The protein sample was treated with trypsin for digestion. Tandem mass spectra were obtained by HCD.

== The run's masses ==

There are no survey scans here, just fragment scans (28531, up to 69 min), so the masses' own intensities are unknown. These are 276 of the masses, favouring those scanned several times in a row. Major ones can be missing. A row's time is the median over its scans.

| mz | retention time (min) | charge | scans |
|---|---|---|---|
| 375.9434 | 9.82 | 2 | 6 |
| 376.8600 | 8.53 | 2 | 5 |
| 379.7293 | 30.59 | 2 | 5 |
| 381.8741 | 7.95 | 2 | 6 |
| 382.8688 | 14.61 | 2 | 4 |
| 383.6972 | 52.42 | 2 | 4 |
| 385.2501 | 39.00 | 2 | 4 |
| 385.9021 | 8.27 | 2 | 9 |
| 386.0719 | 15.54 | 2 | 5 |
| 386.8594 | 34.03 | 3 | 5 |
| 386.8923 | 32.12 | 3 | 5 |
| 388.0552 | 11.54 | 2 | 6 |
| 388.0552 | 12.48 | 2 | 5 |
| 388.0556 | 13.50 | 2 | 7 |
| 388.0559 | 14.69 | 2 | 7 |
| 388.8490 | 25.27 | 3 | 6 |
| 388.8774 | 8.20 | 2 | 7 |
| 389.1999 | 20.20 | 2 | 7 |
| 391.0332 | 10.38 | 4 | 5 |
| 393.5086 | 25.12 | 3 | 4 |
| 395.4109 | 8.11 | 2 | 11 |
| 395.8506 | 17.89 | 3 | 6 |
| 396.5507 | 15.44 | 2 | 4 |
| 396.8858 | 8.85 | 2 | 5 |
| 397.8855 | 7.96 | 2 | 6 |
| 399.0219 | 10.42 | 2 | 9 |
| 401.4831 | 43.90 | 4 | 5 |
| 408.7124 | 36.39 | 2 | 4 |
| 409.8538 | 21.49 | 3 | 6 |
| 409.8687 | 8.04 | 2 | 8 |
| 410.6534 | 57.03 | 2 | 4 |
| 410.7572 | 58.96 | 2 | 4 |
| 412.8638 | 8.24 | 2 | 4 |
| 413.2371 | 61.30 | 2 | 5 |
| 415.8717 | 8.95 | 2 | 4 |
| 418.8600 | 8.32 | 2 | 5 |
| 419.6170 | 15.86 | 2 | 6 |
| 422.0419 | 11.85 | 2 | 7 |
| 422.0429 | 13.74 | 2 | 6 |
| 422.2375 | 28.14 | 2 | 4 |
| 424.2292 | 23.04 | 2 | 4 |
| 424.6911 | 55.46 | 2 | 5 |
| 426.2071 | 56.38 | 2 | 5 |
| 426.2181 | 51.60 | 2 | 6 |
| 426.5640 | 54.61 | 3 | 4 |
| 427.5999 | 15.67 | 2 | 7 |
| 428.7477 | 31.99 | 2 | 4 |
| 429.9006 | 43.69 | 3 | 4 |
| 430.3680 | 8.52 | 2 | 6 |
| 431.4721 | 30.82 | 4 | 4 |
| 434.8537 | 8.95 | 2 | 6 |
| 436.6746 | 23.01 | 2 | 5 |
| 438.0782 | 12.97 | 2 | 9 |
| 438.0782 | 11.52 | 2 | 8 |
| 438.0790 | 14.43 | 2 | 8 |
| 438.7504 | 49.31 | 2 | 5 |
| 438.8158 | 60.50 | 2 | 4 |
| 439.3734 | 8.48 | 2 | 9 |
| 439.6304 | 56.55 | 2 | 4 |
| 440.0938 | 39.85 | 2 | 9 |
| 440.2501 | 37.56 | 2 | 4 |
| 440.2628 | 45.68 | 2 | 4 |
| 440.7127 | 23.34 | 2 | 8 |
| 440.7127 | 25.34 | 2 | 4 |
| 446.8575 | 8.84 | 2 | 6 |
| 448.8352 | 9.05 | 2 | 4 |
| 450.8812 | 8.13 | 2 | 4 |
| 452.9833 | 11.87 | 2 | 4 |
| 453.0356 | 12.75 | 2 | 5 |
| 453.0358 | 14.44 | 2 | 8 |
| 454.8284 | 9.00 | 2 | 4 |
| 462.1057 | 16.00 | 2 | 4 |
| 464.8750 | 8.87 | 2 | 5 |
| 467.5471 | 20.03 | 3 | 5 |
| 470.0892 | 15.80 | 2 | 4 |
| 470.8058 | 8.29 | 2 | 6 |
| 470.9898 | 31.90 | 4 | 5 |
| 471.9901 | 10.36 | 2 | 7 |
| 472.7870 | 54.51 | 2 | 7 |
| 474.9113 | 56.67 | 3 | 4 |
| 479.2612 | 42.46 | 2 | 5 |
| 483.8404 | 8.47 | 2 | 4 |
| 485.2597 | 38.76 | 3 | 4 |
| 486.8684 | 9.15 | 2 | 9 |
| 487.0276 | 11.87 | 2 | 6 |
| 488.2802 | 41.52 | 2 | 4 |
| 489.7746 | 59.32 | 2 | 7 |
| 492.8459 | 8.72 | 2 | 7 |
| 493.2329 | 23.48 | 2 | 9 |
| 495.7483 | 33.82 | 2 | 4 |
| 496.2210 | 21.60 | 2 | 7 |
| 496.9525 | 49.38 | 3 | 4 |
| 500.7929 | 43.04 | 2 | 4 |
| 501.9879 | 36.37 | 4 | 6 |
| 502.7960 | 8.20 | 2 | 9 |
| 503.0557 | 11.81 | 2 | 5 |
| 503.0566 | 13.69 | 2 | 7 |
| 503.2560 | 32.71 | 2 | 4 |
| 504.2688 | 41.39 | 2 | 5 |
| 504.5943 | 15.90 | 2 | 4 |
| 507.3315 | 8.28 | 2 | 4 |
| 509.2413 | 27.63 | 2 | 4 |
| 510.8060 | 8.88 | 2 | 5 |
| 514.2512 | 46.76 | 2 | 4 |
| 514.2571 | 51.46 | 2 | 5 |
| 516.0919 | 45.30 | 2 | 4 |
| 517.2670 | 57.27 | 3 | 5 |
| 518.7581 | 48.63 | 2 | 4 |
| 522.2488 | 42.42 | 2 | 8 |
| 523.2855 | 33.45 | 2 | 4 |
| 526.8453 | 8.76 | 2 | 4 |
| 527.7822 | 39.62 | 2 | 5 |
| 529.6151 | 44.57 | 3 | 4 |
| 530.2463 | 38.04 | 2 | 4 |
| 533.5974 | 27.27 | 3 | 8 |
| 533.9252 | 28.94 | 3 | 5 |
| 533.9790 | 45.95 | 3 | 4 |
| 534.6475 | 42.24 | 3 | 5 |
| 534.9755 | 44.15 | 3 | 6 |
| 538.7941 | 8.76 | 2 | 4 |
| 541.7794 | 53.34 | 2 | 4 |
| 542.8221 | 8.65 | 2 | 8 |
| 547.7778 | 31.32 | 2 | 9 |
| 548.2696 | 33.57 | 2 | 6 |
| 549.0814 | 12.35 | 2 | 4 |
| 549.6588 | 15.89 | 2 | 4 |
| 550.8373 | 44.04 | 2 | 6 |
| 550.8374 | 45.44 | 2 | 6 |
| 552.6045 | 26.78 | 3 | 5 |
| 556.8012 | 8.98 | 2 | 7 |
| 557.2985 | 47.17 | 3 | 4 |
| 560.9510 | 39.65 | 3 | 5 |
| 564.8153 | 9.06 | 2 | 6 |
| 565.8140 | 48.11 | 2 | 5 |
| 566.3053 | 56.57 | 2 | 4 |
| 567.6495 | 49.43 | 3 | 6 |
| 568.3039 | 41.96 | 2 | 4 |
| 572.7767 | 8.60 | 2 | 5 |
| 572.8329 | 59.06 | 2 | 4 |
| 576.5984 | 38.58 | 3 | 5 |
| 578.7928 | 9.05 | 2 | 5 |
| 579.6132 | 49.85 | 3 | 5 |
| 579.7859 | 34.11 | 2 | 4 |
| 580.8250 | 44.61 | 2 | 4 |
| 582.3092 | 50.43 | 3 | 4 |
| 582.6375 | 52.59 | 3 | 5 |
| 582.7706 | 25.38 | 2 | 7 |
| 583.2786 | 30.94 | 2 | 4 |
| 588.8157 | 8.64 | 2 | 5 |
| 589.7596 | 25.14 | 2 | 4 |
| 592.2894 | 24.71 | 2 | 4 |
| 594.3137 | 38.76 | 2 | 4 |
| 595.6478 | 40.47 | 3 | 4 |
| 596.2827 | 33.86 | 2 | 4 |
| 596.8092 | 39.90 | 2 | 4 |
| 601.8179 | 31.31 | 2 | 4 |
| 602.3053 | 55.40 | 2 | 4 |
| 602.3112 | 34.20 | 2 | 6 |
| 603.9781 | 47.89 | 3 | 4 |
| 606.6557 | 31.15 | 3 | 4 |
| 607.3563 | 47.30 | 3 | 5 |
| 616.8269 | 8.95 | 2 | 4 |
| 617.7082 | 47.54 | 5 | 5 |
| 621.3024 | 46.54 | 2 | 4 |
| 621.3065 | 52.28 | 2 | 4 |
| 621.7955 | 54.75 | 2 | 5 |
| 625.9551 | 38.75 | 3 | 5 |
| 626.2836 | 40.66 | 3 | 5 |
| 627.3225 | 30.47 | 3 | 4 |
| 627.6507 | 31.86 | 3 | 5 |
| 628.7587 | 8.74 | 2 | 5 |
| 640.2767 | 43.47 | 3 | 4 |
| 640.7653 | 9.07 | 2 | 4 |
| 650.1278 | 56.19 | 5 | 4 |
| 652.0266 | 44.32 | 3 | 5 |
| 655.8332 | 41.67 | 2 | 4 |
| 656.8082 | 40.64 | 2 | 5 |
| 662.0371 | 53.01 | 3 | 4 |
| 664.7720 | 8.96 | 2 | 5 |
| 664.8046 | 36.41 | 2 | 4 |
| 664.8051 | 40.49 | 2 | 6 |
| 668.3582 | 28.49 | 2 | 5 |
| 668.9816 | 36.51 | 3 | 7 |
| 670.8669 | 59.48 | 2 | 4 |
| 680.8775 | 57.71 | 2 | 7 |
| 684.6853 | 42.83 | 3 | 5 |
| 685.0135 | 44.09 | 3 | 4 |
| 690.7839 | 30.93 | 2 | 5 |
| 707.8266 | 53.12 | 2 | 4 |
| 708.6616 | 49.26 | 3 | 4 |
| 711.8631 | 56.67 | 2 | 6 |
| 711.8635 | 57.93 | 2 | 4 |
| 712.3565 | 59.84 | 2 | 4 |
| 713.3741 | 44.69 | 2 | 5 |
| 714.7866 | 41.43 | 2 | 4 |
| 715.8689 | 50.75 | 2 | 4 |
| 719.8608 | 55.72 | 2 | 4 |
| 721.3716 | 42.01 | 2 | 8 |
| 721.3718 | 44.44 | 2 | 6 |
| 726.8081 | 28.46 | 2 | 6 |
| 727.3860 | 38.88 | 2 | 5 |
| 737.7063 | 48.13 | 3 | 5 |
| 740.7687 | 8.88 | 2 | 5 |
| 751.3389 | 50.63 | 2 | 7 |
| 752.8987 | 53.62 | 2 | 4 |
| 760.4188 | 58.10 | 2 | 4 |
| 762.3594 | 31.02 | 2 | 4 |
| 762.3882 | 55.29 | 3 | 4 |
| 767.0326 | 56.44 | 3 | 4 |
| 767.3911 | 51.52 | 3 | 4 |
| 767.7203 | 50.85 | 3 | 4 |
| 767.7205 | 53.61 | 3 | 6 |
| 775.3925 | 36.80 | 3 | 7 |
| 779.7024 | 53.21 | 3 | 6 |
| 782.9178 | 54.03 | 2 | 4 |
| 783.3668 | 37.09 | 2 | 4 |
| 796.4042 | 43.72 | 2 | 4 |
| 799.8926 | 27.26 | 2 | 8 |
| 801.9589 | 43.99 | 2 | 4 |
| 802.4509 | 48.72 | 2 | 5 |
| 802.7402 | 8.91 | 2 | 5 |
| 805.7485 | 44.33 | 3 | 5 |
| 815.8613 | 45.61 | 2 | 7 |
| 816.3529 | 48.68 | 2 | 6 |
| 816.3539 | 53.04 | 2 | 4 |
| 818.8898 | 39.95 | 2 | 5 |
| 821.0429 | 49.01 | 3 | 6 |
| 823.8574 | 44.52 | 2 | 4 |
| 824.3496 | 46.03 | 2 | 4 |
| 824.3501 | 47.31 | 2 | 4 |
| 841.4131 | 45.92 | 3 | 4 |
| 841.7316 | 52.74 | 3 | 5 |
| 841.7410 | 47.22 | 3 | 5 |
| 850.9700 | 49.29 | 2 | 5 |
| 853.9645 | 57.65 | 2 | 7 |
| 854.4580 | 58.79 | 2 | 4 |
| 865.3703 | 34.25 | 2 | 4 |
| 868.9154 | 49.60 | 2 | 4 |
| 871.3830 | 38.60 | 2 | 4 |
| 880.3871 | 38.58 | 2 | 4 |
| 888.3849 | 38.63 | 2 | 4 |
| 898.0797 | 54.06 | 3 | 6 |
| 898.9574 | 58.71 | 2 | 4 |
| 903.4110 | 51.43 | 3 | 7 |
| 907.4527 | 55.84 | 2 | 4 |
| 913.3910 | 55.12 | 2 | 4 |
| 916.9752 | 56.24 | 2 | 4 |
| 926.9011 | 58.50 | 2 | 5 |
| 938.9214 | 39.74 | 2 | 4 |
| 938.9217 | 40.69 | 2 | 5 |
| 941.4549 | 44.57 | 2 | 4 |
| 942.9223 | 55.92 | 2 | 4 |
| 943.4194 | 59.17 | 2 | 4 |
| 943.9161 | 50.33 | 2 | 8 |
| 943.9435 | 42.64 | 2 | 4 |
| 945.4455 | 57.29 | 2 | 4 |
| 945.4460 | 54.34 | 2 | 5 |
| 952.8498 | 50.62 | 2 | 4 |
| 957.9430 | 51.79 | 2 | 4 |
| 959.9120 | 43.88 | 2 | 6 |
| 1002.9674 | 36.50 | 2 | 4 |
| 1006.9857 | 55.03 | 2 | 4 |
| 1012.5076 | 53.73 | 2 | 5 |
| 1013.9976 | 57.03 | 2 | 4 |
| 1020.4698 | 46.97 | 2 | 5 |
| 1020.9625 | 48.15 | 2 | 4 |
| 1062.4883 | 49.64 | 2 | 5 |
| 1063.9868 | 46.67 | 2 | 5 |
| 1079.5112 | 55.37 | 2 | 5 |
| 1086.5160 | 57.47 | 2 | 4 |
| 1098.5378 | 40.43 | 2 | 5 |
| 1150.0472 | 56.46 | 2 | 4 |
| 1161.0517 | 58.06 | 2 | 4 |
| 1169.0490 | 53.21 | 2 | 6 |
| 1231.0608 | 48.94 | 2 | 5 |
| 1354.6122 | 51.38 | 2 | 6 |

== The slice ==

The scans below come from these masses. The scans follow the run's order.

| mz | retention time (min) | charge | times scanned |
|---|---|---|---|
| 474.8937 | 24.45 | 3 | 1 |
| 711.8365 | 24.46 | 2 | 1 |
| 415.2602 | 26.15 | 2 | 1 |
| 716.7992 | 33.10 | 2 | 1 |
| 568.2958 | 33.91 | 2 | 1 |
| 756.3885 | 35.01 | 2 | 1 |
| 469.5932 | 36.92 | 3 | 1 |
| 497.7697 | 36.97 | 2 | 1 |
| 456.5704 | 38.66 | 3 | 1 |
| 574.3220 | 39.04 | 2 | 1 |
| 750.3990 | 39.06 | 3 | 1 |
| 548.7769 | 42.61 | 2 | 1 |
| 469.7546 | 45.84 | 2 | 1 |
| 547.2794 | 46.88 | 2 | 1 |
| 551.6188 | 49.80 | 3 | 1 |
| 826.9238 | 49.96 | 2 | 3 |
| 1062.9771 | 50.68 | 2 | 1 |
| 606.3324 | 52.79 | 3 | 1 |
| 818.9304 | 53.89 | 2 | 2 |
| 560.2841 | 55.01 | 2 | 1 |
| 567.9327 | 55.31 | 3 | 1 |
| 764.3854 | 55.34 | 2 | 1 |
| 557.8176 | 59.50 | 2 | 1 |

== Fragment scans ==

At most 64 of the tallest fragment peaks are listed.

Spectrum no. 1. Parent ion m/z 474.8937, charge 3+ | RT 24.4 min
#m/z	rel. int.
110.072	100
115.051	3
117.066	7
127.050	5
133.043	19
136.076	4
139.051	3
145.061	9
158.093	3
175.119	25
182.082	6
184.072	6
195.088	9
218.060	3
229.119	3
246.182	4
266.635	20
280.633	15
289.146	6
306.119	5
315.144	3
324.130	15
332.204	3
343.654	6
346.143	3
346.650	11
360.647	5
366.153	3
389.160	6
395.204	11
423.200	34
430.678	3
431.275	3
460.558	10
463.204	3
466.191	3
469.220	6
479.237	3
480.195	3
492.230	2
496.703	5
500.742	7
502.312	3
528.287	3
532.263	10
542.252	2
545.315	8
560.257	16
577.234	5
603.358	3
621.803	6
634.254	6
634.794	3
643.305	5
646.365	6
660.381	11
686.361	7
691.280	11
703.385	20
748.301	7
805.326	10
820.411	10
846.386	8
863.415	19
Call: HGEVHC(+57.02)GTNVR(+0.98)R (confidence 0.90)
Interpreted peaks: imm(H) = 110.072, imm(C(cam)) = 133.043, y1-NH3 = 158.093, y1 = 175.119, b2 = 195.088, internal C(+57.02)G = 218.060, internal EV = 229.119, b5++ = 280.633, b3-H2O = 306.119, b3 = 324.130, y2 = 332.204, b6++ = 360.647, b7++ = 389.160, a4 = 395.204, b4 = 423.200, b8-H2O++ = 430.678, y3 = 431.275, precursor-NH3+++ = 469.220, y8-NH3++ = 492.230, b9++ = 496.703, y8++ = 500.742, y4-NH3 = 528.287, a5 = 532.263, b5-H2O = 542.252, y4 = 545.315, b5 = 560.257, y11-NH3++ = 634.794, y11++ = 643.305, y5 = 646.365, y6-NH3 = 686.361, y6 = 703.385, y7-NH3 = 846.386, y7 = 863.415

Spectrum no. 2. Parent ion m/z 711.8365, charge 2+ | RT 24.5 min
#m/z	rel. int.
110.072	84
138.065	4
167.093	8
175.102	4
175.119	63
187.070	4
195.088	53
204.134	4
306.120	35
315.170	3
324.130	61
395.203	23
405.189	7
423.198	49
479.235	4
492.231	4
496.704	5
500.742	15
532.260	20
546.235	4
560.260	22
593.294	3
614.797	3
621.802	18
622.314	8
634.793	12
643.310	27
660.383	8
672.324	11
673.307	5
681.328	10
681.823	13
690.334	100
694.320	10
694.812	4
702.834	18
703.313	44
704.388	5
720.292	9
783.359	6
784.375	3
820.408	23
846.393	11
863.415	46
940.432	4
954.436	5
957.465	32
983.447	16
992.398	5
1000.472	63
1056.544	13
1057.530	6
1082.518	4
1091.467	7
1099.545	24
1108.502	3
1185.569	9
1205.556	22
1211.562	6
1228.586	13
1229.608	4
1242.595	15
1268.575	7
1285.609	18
The same neutral mass as scan 1, in a different charge state and at about the same time. The peaks in common include that scan's b3, b4, b5, b9++, y1, y7, y8++ and y11++.
Call: HGEVHC(+57.02)GTNVR(+0.98)R (confidence 0.90)
Interpreted peaks: imm(H) = 110.072, a2 = 167.093, y1 = 175.119, internal GE = 187.070, b2 = 195.088, b3-H2O = 306.120, b3 = 324.130, a4 = 395.203, b4-H2O = 405.189, b4 = 423.198, y8-NH3++ = 492.231, b9++ = 496.704, y8++ = 500.742, a5 = 532.260, b10++ = 546.235, b5 = 560.260, y10++ = 614.797, y11-NH3++ = 634.793, y11++ = 643.310, precursor-H2O++ = 702.834, b6 = 720.292, y7-NH3 = 846.393, y7 = 863.415, y8-NH3 = 983.447, b9 = 992.398, y8 = 1000.472, y9-NH3 = 1082.518, b10 = 1091.467, y9 = 1099.545, y10-NH3 = 1211.562, y10 = 1228.586, y11-NH3 = 1268.575, y11 = 1285.609

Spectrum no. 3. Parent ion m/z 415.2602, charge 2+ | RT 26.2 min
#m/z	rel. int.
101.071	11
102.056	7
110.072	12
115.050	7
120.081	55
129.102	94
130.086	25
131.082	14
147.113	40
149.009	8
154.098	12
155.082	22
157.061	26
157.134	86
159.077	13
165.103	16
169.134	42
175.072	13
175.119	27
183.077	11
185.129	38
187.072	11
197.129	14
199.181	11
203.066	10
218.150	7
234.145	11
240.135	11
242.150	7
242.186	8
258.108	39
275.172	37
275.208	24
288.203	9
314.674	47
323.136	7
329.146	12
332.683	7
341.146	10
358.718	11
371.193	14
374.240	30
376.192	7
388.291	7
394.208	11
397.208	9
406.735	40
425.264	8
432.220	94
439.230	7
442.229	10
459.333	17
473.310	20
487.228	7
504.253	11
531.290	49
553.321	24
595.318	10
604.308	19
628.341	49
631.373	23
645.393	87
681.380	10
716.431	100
Call: LAGEALKK (confidence 0.98)
Interpreted peaks: imm(E) = 102.056, y1-H2O = 129.102, y1-NH3 = 130.086, y1 = 147.113, a2 = 157.134, b2 = 185.129, b3 = 242.150, internal AGE = 258.108, y2 = 275.208, internal AGEA = 329.146, y7++ = 358.718, b4 = 371.193, y3 = 388.291, b5 = 442.229, y4 = 459.333, y6 = 645.393, y7 = 716.431
Probably mixed in: QAGTVVGAK, 2+, precursor 415.74. Ions: y2 = 218.150, y3 = 275.172, y4 = 374.240, y5 = 473.310, y7 = 631.373

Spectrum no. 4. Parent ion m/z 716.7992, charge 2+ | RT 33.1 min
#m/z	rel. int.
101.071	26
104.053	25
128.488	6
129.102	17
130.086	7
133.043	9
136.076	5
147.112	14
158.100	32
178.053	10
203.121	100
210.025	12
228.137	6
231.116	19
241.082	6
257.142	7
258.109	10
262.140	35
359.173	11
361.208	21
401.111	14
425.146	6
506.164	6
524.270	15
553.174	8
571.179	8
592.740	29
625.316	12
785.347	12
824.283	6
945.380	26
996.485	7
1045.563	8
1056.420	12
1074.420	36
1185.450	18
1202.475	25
Call: MVQEC(+57.02)C(+57.02)TYVDK (confidence 0.99)
Interpreted peaks: imm(Q) = 101.071, imm(M) = 104.053, y1-H2O = 129.102, y1-NH3 = 130.086, imm(C(cam)) = 133.043, imm(Y) = 136.076, y1 = 147.112, a2 = 203.121, b2 = 231.116, internal QE = 258.109, y2 = 262.140, b3 = 359.173, y3 = 361.208, internal C(+57.02)TY = 425.146, y4 = 524.270, y9-H2O++ = 592.740, y5 = 625.316, y6 = 785.347, y7 = 945.380, y8-H2O = 1056.420, y8 = 1074.420, y9-NH3 = 1185.450, y9 = 1202.475

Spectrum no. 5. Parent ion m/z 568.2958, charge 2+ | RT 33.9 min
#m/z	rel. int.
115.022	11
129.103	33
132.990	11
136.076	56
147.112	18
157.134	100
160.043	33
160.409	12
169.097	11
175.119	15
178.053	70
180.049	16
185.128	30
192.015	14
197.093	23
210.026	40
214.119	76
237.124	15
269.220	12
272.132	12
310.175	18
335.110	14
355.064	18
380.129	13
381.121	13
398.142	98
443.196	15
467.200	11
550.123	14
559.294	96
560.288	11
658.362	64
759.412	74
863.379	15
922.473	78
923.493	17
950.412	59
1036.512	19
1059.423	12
Call: VNYTVGNVNR (confidence 0.99)
Interpreted peaks: imm(Y) = 136.076, y1 = 175.119, b2-NH3 = 197.093, b2 = 214.119, y2-NH3 = 272.132, y5 = 559.294, y6 = 658.362, y7 = 759.412, y8 = 922.473, y9 = 1036.512

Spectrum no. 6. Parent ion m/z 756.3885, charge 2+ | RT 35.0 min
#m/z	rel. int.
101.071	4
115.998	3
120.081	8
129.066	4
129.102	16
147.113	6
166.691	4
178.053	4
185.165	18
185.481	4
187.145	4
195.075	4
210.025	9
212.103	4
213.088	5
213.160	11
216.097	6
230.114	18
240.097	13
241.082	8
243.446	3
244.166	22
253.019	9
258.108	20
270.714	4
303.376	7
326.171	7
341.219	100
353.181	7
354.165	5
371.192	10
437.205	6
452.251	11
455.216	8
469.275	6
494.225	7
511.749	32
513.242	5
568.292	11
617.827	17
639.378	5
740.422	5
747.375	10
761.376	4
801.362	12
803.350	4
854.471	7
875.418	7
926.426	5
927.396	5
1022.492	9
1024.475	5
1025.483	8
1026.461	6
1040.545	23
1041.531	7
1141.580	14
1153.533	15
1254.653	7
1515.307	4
Call: QELTGENTAVQPPK (confidence 0.99)
Interpreted peaks: a1 = 101.071, y1-H2O = 129.102, y1 = 147.113, internal NT = 216.097, a2 = 230.114, b2-H2O = 240.097, b2-NH3 = 241.082, y2 = 244.166, b2 = 258.108, y3 = 341.219, b3-H2O = 353.181, b3-NH3 = 354.165, b3 = 371.192, y4-NH3 = 452.251, b4-NH3 = 455.216, y4 = 469.275, y6 = 639.378, y7 = 740.422, precursor-H2O++ = 747.375, y8 = 854.471, b9-H2O = 926.426, b9-NH3 = 927.396, b10-H2O = 1025.483, b10-NH3 = 1026.461, y10 = 1040.545, y11 = 1141.580, b11-H2O = 1153.533, y12 = 1254.653

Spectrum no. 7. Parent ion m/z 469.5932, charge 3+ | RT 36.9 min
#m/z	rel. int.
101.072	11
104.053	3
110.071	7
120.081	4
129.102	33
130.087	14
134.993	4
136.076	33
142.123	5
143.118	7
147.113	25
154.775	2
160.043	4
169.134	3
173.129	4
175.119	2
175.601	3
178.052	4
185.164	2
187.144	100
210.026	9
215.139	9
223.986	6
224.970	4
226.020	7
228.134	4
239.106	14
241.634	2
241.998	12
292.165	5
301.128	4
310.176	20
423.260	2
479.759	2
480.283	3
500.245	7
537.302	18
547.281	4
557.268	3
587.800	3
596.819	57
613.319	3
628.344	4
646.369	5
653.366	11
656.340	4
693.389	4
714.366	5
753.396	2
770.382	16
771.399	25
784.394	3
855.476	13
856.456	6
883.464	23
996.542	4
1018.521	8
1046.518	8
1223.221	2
Call: TIVREDGVGGLYK (confidence 0.99)
Interpreted peaks: y1-H2O = 129.102, y1-NH3 = 130.087, imm(Y) = 136.076, y1 = 147.113, a2 = 187.144, b2 = 215.139, internal GGL = 228.134, y2-H2O = 292.165, y2 = 310.176, y3 = 423.260, y4 = 480.283, internal VRED = 500.245, y5 = 537.302, y10++ = 547.281, y11++ = 596.819, y12++ = 653.366, y7 = 693.389, b7-H2O = 753.396, b7 = 771.399

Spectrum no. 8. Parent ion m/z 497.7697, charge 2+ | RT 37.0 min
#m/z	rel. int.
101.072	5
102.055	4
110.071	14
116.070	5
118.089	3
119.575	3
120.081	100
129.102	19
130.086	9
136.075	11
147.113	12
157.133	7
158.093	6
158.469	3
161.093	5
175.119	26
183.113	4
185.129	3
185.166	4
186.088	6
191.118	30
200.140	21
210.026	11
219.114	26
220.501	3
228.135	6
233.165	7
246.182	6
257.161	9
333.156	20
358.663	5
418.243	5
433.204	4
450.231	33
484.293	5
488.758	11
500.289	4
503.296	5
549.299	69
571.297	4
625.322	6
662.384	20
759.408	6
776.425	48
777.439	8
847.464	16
Call: FANIVSSTR (confidence 0.99)
Interpreted peaks: imm(F) = 120.081, y1-NH3 = 158.093, y1 = 175.119, internal AN = 186.088, a2 = 191.118, internal NI-CO = 200.140, b2 = 219.114, internal NI = 228.135, b3 = 333.156, y4-NH3 = 433.204, y4 = 450.231, y5 = 549.299, y6 = 662.384, y7 = 776.425, y8 = 847.464

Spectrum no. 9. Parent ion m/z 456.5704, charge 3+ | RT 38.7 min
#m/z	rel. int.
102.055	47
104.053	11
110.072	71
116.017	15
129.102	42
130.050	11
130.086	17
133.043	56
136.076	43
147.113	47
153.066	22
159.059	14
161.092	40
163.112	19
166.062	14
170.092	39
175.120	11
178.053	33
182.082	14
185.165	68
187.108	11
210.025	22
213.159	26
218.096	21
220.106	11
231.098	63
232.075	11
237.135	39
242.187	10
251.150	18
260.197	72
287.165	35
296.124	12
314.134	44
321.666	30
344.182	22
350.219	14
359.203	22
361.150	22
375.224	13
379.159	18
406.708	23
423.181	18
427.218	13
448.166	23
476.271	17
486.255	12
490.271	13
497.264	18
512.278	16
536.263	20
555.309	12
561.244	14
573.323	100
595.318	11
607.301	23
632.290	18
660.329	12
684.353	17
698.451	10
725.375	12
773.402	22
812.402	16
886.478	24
Call: NMVHLAEPTDLK (confidence 0.99)
Interpreted peaks: imm(E) = 102.055, imm(M) = 104.053, imm(H) = 110.072, y1-H2O = 129.102, y1-NH3 = 130.086, y1 = 147.113, a2 = 218.096, y2-H2O = 242.187, y2 = 260.197, y5++ = 287.165, internal PTD-H2O = 296.124, internal PTD = 314.134, internal VHL = 350.219, y3 = 375.224, internal PTDL = 427.218, y4 = 476.271, y9++ = 512.278, y5-H2O = 555.309, y5 = 573.323, y6-H2O = 684.353, y7 = 773.402, y8 = 886.478

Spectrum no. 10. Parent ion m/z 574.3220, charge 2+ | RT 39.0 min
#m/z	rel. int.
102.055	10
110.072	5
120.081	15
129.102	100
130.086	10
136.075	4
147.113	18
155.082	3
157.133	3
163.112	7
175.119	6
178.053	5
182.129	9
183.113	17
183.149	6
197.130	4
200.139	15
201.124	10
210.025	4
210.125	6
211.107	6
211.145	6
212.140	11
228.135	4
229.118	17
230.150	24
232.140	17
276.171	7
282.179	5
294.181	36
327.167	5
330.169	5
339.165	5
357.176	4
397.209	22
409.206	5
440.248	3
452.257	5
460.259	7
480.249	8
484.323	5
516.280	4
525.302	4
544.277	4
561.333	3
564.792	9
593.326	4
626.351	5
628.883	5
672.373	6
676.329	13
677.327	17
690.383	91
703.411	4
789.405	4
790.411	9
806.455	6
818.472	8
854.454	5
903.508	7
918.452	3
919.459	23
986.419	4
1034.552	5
Call: LDTKPLADFK (confidence 0.99)
Interpreted peaks: imm(F) = 120.081, y1-H2O = 129.102, y1-NH3 = 130.086, y1 = 147.113, a2 = 201.124, b2-H2O = 211.107, b2 = 229.118, y2-H2O = 276.171, internal PLA = 282.179, y2 = 294.181, b3 = 330.169, internal PLAD = 397.209, y3 = 409.206, b4-H2O = 440.248, y8++ = 460.259, y4 = 480.249, internal PLADF = 544.277, y5 = 593.326, y6-H2O = 672.373, y6 = 690.383, y7 = 818.472, b8 = 854.454, y9 = 1034.552
Probably mixed in: QVEISEIDGR, 2+, precursor 573.29. Ions: y1 = 175.119, b2 = 228.135, y2 = 232.140, b3 = 357.176, y6 = 676.329, y7 = 789.405, y8 = 918.452

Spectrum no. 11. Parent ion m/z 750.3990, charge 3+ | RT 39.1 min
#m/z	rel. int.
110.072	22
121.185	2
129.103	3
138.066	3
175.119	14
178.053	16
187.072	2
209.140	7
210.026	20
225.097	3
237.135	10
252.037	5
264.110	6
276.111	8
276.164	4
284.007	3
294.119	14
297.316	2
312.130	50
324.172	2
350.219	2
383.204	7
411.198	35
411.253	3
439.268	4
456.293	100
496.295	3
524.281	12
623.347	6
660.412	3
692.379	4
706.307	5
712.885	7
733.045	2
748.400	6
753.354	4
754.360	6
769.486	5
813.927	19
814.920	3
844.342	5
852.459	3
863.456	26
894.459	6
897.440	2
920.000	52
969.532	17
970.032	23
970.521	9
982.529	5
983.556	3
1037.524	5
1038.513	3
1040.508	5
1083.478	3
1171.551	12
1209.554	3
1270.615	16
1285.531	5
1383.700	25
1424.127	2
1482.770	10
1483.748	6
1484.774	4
Call: SSHVIVMAATNRPNSIDPALR (confidence 0.90)
Interpreted peaks: imm(H) = 110.072, y1 = 175.119, internal HV-CO = 209.140, internal SH = 225.097, internal HV = 237.135, b3-H2O = 294.119, b3 = 312.130, internal HVI = 350.219, a4 = 383.204, b4 = 411.198, y4-NH3 = 439.268, y4 = 456.293, b5 = 524.281, b6 = 623.347, y19+++ = 692.379, y13++ = 712.885, y14++ = 748.400, y15++ = 813.927, y16++ = 863.456, b17++ = 897.440, y17++ = 920.000, y18++ = 969.532, y18++ isotope = 970.032, y9 = 982.529

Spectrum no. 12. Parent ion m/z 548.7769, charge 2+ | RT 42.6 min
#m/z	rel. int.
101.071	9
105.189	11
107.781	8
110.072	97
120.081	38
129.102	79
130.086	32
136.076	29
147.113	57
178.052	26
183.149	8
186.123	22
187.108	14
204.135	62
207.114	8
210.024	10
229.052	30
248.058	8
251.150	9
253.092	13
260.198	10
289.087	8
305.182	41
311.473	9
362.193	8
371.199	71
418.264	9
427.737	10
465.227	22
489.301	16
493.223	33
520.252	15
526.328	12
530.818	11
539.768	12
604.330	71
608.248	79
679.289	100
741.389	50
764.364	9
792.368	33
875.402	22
Call: (-17.03)-QMIHDALTGK (confidence 0.99)
Interpreted peaks: imm(Q) = 101.071, imm(H) = 110.072, y1-H2O = 129.102, y1-NH3 = 130.086, y1 = 147.113, y2-H2O = 186.123, y2-NH3 = 187.108, y2 = 204.135, internal IH = 251.150, internal HD = 253.092, y3 = 305.182, y7-H2O++ = 362.193, y7++ = 371.199, y4 = 418.264, y8++ = 427.737, a4 = 465.227, y5 = 489.301, b4 = 493.223, precursor-H2O++ = 539.768, y6 = 604.330, b5 = 608.248, b6 = 679.289, y7 = 741.389, b7 = 792.368, b8-H2O = 875.402

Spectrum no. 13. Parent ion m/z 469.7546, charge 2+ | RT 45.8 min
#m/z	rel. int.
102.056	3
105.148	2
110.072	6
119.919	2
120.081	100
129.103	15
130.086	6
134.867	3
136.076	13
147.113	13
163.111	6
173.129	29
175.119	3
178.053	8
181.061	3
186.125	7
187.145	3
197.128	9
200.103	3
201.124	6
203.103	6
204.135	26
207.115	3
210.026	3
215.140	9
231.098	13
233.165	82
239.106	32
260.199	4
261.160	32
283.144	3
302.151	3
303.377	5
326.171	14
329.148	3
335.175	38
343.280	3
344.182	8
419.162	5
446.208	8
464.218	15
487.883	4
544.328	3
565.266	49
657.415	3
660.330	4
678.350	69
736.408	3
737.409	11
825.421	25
Call: LFITEMGK (confidence 0.99)
Interpreted peaks: imm(E) = 102.056, imm(F) = 120.081, y1-H2O = 129.103, y1-NH3 = 130.086, y1 = 147.113, y2-H2O = 186.125, internal IT-CO = 187.145, internal IT-H2O = 197.128, internal TE-CO = 203.103, y2 = 204.135, internal IT = 215.140, internal TE = 231.098, a2 = 233.165, b2 = 261.160, internal ITE-H2O = 326.171, y3 = 335.175, internal ITE = 344.182, internal TEMG = 419.162, y4-H2O = 446.208, y4 = 464.218, y5 = 565.266, y6 = 678.350, y7 = 825.421

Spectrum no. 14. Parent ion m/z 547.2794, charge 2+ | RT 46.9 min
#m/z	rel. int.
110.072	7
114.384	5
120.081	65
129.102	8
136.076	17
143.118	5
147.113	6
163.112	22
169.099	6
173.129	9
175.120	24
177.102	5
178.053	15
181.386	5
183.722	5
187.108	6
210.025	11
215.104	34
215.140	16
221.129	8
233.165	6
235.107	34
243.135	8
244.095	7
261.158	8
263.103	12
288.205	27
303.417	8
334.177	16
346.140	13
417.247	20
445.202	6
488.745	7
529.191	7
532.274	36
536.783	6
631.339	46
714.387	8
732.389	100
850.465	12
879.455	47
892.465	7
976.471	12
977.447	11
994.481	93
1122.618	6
Call: VDFTVEVER (confidence 0.99)
Interpreted peaks: imm(F) = 120.081, y1 = 175.120, a2 = 187.108, b2 = 215.104, internal DF-CO = 235.107, internal DF = 263.103, a3 = 334.177, b4-H2O = 445.202, y8-H2O++ = 488.745, y4 = 532.274, y5 = 631.339, y6-H2O = 714.387, y6 = 732.389, y7 = 879.455, y8-H2O = 976.471, y8-NH3 = 977.447, y8 = 994.481

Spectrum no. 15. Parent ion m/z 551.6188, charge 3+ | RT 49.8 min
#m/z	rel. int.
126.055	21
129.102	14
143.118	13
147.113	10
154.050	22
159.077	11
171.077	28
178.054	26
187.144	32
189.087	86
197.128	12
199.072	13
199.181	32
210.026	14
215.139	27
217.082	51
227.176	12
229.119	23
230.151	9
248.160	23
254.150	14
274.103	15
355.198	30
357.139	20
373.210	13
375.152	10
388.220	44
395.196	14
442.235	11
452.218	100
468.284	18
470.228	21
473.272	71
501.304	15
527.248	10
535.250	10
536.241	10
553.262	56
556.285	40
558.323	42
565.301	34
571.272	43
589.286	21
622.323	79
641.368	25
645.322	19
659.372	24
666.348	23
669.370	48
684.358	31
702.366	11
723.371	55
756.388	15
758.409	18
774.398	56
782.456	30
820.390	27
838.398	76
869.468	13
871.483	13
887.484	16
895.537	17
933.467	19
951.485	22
Call: SEGTLTIIDTGIGM(+15.99)TK (confidence 0.99)
Interpreted peaks: y1-H2O = 129.102, y1 = 147.113, internal GT = 159.077, internal TL-CO = 187.144, a2 = 189.087, internal TL-H2O = 197.128, b2-H2O = 199.072, internal II-CO = 199.181, internal TL = 215.139, b2 = 217.082, internal II = 227.176, internal ID = 229.119, y2-H2O = 230.151, y2 = 248.160, b3 = 274.103, b4-H2O = 357.139, internal GTLT = 373.210, b4 = 375.152, y4-CH4SO = 388.220, y3 = 395.196, y4 = 452.218, b5-H2O = 470.228, y5-CH4SO = 501.304, y6-CH4SO = 558.323, y5 = 565.301, b6-H2O = 571.272, b6 = 589.286, y6 = 622.323, y7-CH4SO = 659.372, b7-H2O = 684.358, b7 = 702.366, y7 = 723.371, y15-H2O++ = 774.398, y8-H2O = 820.390, y8 = 838.398, y9-CH4SO = 887.484, y9-H2O = 933.467, y9 = 951.485
Probably mixed in: RGDINILLLGDPGTAK, 3+, precursor 551.65. Ions: y5 = 473.272, b5 = 556.285, y7 = 645.322, b6 = 669.370, y8 = 758.409, b7 = 782.456, y9 = 871.483, b8 = 895.537

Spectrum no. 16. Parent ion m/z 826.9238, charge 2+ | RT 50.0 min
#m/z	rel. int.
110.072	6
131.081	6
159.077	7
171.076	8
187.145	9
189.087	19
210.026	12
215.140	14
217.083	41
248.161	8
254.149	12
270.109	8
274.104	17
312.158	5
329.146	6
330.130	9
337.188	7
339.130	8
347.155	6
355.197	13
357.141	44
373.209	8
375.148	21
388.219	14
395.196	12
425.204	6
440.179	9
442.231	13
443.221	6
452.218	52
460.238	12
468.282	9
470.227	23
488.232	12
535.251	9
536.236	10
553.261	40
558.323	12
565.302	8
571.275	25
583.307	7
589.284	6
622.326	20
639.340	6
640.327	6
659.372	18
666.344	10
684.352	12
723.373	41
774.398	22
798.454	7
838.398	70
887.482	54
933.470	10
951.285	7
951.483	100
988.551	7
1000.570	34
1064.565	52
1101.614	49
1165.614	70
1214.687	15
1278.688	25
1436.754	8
Same neutral mass as scan 15, at another charge and at about the same time. Recurring here: that scan's y2, y3, y4, y5, y6, y7, y8 and y9.
Call: SEGTLTIIDTGIGM(+15.99)TK (confidence 0.99)
Interpreted peaks: internal GT-CO = 131.081, internal GT = 159.077, internal TL-CO = 187.145, a2 = 189.087, internal TL = 215.140, b2 = 217.083, y2 = 248.161, b3 = 274.104, a4 = 347.155, b4-H2O = 357.141, internal GTLT = 373.209, b4 = 375.148, y4-CH4SO = 388.219, y3 = 395.196, y4 = 452.218, a5 = 460.238, b5-H2O = 470.227, b5 = 488.232, y6-CH4SO = 558.323, y5 = 565.302, b6-H2O = 571.275, y11++ = 583.307, b6 = 589.284, y6 = 622.326, y7-CH4SO = 659.372, b7-H2O = 684.352, y7 = 723.373, y15-H2O++ = 774.398, y8 = 838.398, y9-CH4SO = 887.482, y9-H2O = 933.470, y9 = 951.483, y10-CH4SO = 1000.570, y10 = 1064.565, y11-CH4SO = 1101.614, y11 = 1165.614, y12 = 1278.688, y14 = 1436.754

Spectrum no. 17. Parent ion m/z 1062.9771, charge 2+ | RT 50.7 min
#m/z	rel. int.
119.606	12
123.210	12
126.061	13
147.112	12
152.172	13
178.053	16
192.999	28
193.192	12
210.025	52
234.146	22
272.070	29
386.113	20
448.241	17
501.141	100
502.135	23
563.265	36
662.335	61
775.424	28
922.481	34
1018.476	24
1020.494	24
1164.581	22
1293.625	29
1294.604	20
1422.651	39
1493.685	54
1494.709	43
Call: EC(+57.02)NDLAEENQFIVDDVSK (confidence 0.99)
Interpreted peaks: y1 = 147.112, y2 = 234.146, b2-H2O = 272.070, b3-H2O = 386.113, y4 = 448.241, b4-H2O = 501.141, y5 = 563.265, y6 = 662.335, y7 = 775.424, y8 = 922.481, y10 = 1164.581, y11 = 1293.625, y12 = 1422.651, y13 = 1493.685

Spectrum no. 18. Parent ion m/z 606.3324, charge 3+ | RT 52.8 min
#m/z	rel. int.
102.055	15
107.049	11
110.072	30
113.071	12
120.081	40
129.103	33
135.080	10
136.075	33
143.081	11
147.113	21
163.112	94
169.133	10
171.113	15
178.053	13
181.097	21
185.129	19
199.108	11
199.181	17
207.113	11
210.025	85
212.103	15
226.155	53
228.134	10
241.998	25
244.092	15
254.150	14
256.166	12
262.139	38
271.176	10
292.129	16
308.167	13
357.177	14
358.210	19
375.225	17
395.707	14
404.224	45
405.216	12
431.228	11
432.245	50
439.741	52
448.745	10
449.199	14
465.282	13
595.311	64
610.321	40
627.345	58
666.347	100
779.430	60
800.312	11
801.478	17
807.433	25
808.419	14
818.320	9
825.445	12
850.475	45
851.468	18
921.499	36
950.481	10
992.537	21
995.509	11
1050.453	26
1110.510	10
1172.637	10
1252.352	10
Call: R(+0.98)IINEPTAAALAYGLDK (confidence 0.45) / R(+0.98)IINEPTAAAIAYGLDK (confidence 0.45)
Leucine and isoleucine cannot be told apart here.
Interpreted peaks (top candidate): imm(E) = 102.055, y1-H2O = 129.103, imm(Y) = 136.075, internal AA = 143.081, y1 = 147.113, internal GL = 171.113, internal PT-H2O = 181.097, internal AL = 185.129, internal PT = 199.108, internal IN = 228.134, internal NE = 244.092, b2-NH3 = 254.150, internal AAL = 256.166, y2 = 262.139, b2 = 271.176, internal AYG = 292.129, internal INE = 357.177, y3 = 375.225, b7-H2O++ = 404.224, internal LAYG = 405.216, y4 = 432.245, b8-H2O++ = 439.741, b8++ = 448.745, y5 = 595.311, b5-NH3 = 610.321, b5 = 627.345, y6 = 666.347, y7 = 779.430, b7-H2O = 807.433, b7-NH3 = 808.419, b7 = 825.445, y8 = 850.475, y9 = 921.499, y10 = 992.537, y12-H2O = 1172.637

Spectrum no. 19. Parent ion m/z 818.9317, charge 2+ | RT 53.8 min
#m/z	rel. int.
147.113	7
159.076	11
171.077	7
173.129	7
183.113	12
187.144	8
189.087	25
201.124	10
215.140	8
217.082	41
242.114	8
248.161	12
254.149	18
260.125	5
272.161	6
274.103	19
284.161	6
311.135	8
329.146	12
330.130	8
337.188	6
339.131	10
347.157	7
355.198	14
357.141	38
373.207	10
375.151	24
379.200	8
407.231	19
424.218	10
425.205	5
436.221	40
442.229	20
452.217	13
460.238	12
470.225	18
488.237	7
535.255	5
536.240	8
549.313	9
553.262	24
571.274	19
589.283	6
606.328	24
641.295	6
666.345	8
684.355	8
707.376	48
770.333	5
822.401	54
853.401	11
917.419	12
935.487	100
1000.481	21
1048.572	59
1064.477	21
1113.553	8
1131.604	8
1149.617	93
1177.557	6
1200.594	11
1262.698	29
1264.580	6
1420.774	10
Compared with scan 16, this peptide measures about 15.98 Da lighter. The peaks in common include scan 16's b2, b3, b4, b5, b6 and y2. Shifted by that mass: scan 16's y5 to 549.313, y6 to 606.328, y7 to 707.376, y8 to 822.401, y9 to 935.487.
Call: SEGTLTIIDTGIGMTK (confidence 0.90)
Interpreted peaks: y1 = 147.113, internal GT = 159.076, internal TL-CO = 187.144, a2 = 189.087, internal TL = 215.140, b2 = 217.082, y2 = 248.161, b3 = 274.103, a4 = 347.157, b4-H2O = 357.141, b4 = 375.151, y3 = 379.200, y4 = 436.221, b5-H2O = 470.225, b5 = 488.237, y5 = 549.313, b6-H2O = 571.274, b6 = 589.283, y6 = 606.328, b7-H2O = 684.355, y7 = 707.376, y8 = 822.401, y9 = 935.487, y10 = 1048.572, y11-H2O = 1131.604, y11 = 1149.617, y12 = 1262.698, y14 = 1420.774
Probably mixed in: ISATSIFFESM(+15.99)PYK, 2+, precursor 818.90. Ions: b2 = 201.124, b3 = 272.161, b4 = 373.207, y3 = 407.231, b5 = 460.238, y5 = 641.295, y8 = 1064.477, y9 = 1177.557

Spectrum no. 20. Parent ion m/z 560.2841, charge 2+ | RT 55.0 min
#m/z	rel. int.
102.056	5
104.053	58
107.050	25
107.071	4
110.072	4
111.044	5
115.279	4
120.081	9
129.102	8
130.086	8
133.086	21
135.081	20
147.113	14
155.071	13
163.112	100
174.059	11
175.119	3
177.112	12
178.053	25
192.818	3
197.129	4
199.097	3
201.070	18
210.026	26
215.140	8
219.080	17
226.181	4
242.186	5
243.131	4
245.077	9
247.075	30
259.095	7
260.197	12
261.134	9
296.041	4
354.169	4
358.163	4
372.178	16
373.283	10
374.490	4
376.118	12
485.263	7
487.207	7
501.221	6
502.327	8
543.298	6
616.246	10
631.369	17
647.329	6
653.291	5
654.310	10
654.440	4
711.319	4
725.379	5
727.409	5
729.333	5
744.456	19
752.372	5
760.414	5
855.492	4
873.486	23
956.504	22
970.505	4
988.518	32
Call: MDELEELLK (confidence 0.99)
Interpreted peaks: imm(E) = 102.056, imm(M) = 104.053, y1-H2O = 129.102, y1-NH3 = 130.086, y1 = 147.113, a2 = 219.080, y2-H2O = 242.186, b2 = 247.075, y2 = 260.197, internal ELE-H2O = 354.169, internal DEL = 358.163, internal ELE = 372.178, y3 = 373.283, b3 = 376.118, internal LEEL = 485.263, internal DELE = 487.207, internal ELEE = 501.221, y4 = 502.327, y5 = 631.369, y6 = 744.456, y7-H2O = 855.492, y7 = 873.486, y8-H2O = 970.505, y8 = 988.518

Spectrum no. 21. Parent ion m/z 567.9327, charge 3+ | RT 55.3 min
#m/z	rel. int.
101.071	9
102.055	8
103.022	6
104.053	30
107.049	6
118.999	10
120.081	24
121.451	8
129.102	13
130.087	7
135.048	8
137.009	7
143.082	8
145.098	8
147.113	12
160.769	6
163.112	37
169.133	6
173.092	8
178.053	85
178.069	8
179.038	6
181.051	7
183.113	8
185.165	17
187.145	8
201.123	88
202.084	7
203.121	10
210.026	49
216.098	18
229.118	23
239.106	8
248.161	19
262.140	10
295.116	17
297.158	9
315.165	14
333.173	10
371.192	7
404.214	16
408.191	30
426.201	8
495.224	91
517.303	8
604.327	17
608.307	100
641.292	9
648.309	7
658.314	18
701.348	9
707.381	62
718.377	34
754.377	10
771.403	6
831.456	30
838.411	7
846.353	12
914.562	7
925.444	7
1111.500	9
Call: DLSQFGESMVISC(+57.02)TK (confidence 0.99)
Interpreted peaks: imm(Q) = 101.071, imm(E) = 102.055, imm(M) = 104.053, imm(F) = 120.081, y1-H2O = 129.102, y1-NH3 = 130.087, y1 = 147.113, a2 = 201.123, internal SQ = 216.098, b2 = 229.118, y4-H2O++ = 239.106, y2 = 248.161, y3 = 408.191, b4-H2O = 426.201, y4 = 495.224, y5 = 608.307, b6 = 648.309, y6 = 707.381, y7 = 838.411, b8-H2O = 846.353, y8 = 925.444, y10 = 1111.500

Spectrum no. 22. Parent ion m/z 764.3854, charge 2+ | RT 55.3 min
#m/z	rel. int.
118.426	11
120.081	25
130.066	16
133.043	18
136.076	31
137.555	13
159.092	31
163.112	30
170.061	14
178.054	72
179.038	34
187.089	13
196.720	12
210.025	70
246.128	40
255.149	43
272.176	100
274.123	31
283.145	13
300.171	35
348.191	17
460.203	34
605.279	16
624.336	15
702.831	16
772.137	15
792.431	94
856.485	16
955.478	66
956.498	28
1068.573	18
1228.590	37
Call: WIC(+57.02)IYPAYLNSK (confidence 0.99)
Interpreted peaks: imm(C(cam)) = 133.043, imm(Y) = 136.076, imm(W) = 159.092, internal IC(+57.02)-CO = 246.128, a2 = 272.176, internal IC(+57.02) = 274.123, b2 = 300.171, y3 = 348.191, b3 = 460.203, y5 = 624.336, y7 = 792.431, y8 = 955.478, y9 = 1068.573, y10 = 1228.590

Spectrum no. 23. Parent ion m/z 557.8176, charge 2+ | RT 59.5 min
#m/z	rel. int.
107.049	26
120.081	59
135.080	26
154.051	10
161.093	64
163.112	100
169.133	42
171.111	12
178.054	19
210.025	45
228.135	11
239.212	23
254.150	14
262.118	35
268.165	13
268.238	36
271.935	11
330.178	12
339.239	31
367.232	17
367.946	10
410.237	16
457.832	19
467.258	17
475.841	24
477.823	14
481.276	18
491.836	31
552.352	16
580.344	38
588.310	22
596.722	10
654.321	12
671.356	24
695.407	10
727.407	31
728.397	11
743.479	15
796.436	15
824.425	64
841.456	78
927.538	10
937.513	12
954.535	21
Call: LGPVGGVFNLAA (confidence 0.99)
Interpreted peaks: imm(F) = 120.081, y2 = 161.093, b2 = 171.111, internal GPV = 254.150, b3 = 268.165, a4 = 339.239, b4 = 367.232, internal PVGGV = 410.237, b6 = 481.276, a7 = 552.352, b7 = 580.344, b8 = 727.407, b9-NH3 = 824.425, b9 = 841.456, b10-NH3 = 937.513, b10 = 954.535

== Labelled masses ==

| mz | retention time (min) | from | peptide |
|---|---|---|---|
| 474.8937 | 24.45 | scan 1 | HGEVHC(+57.02)GTNVR(+0.98)R |
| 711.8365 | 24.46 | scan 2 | HGEVHC(+57.02)GTNVR(+0.98)R |
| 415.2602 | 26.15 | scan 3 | LAGEALKK |
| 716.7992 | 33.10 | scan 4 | MVQEC(+57.02)C(+57.02)TYVDK |
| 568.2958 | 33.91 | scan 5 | VNYTVGNVNR |
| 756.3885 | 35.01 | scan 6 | QELTGENTAVQPPK |
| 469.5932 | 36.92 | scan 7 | TIVREDGVGGLYK |
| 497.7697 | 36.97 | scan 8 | FANIVSSTR |
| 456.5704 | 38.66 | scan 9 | NMVHLAEPTDLK |
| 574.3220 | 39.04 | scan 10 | LDTKPLADFK |
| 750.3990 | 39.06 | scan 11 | SSHVIVMAATNRPNSIDPALR |
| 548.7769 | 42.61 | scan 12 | (-17.03)-QMIHDALTGK |
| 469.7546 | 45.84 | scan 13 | LFITEMGK |
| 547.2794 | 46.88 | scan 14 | VDFTVEVER |
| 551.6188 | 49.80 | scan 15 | SEGTLTIIDTGIGM(+15.99)TK |
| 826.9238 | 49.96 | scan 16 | SEGTLTIIDTGIGM(+15.99)TK |
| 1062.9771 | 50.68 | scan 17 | EC(+57.02)NDLAEENQFIVDDVSK |
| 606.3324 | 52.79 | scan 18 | R(+0.98)IINEPTAAALAYGLDK (I or L uncertain) |
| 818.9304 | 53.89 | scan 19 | SEGTLTIIDTGIGMTK |
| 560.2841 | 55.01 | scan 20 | MDELEELLK |
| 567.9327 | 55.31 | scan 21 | DLSQFGESMVISC(+57.02)TK |
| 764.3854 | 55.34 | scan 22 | WIC(+57.02)IYPAYLNSK |
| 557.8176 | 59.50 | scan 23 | LGPVGGVFNLAA |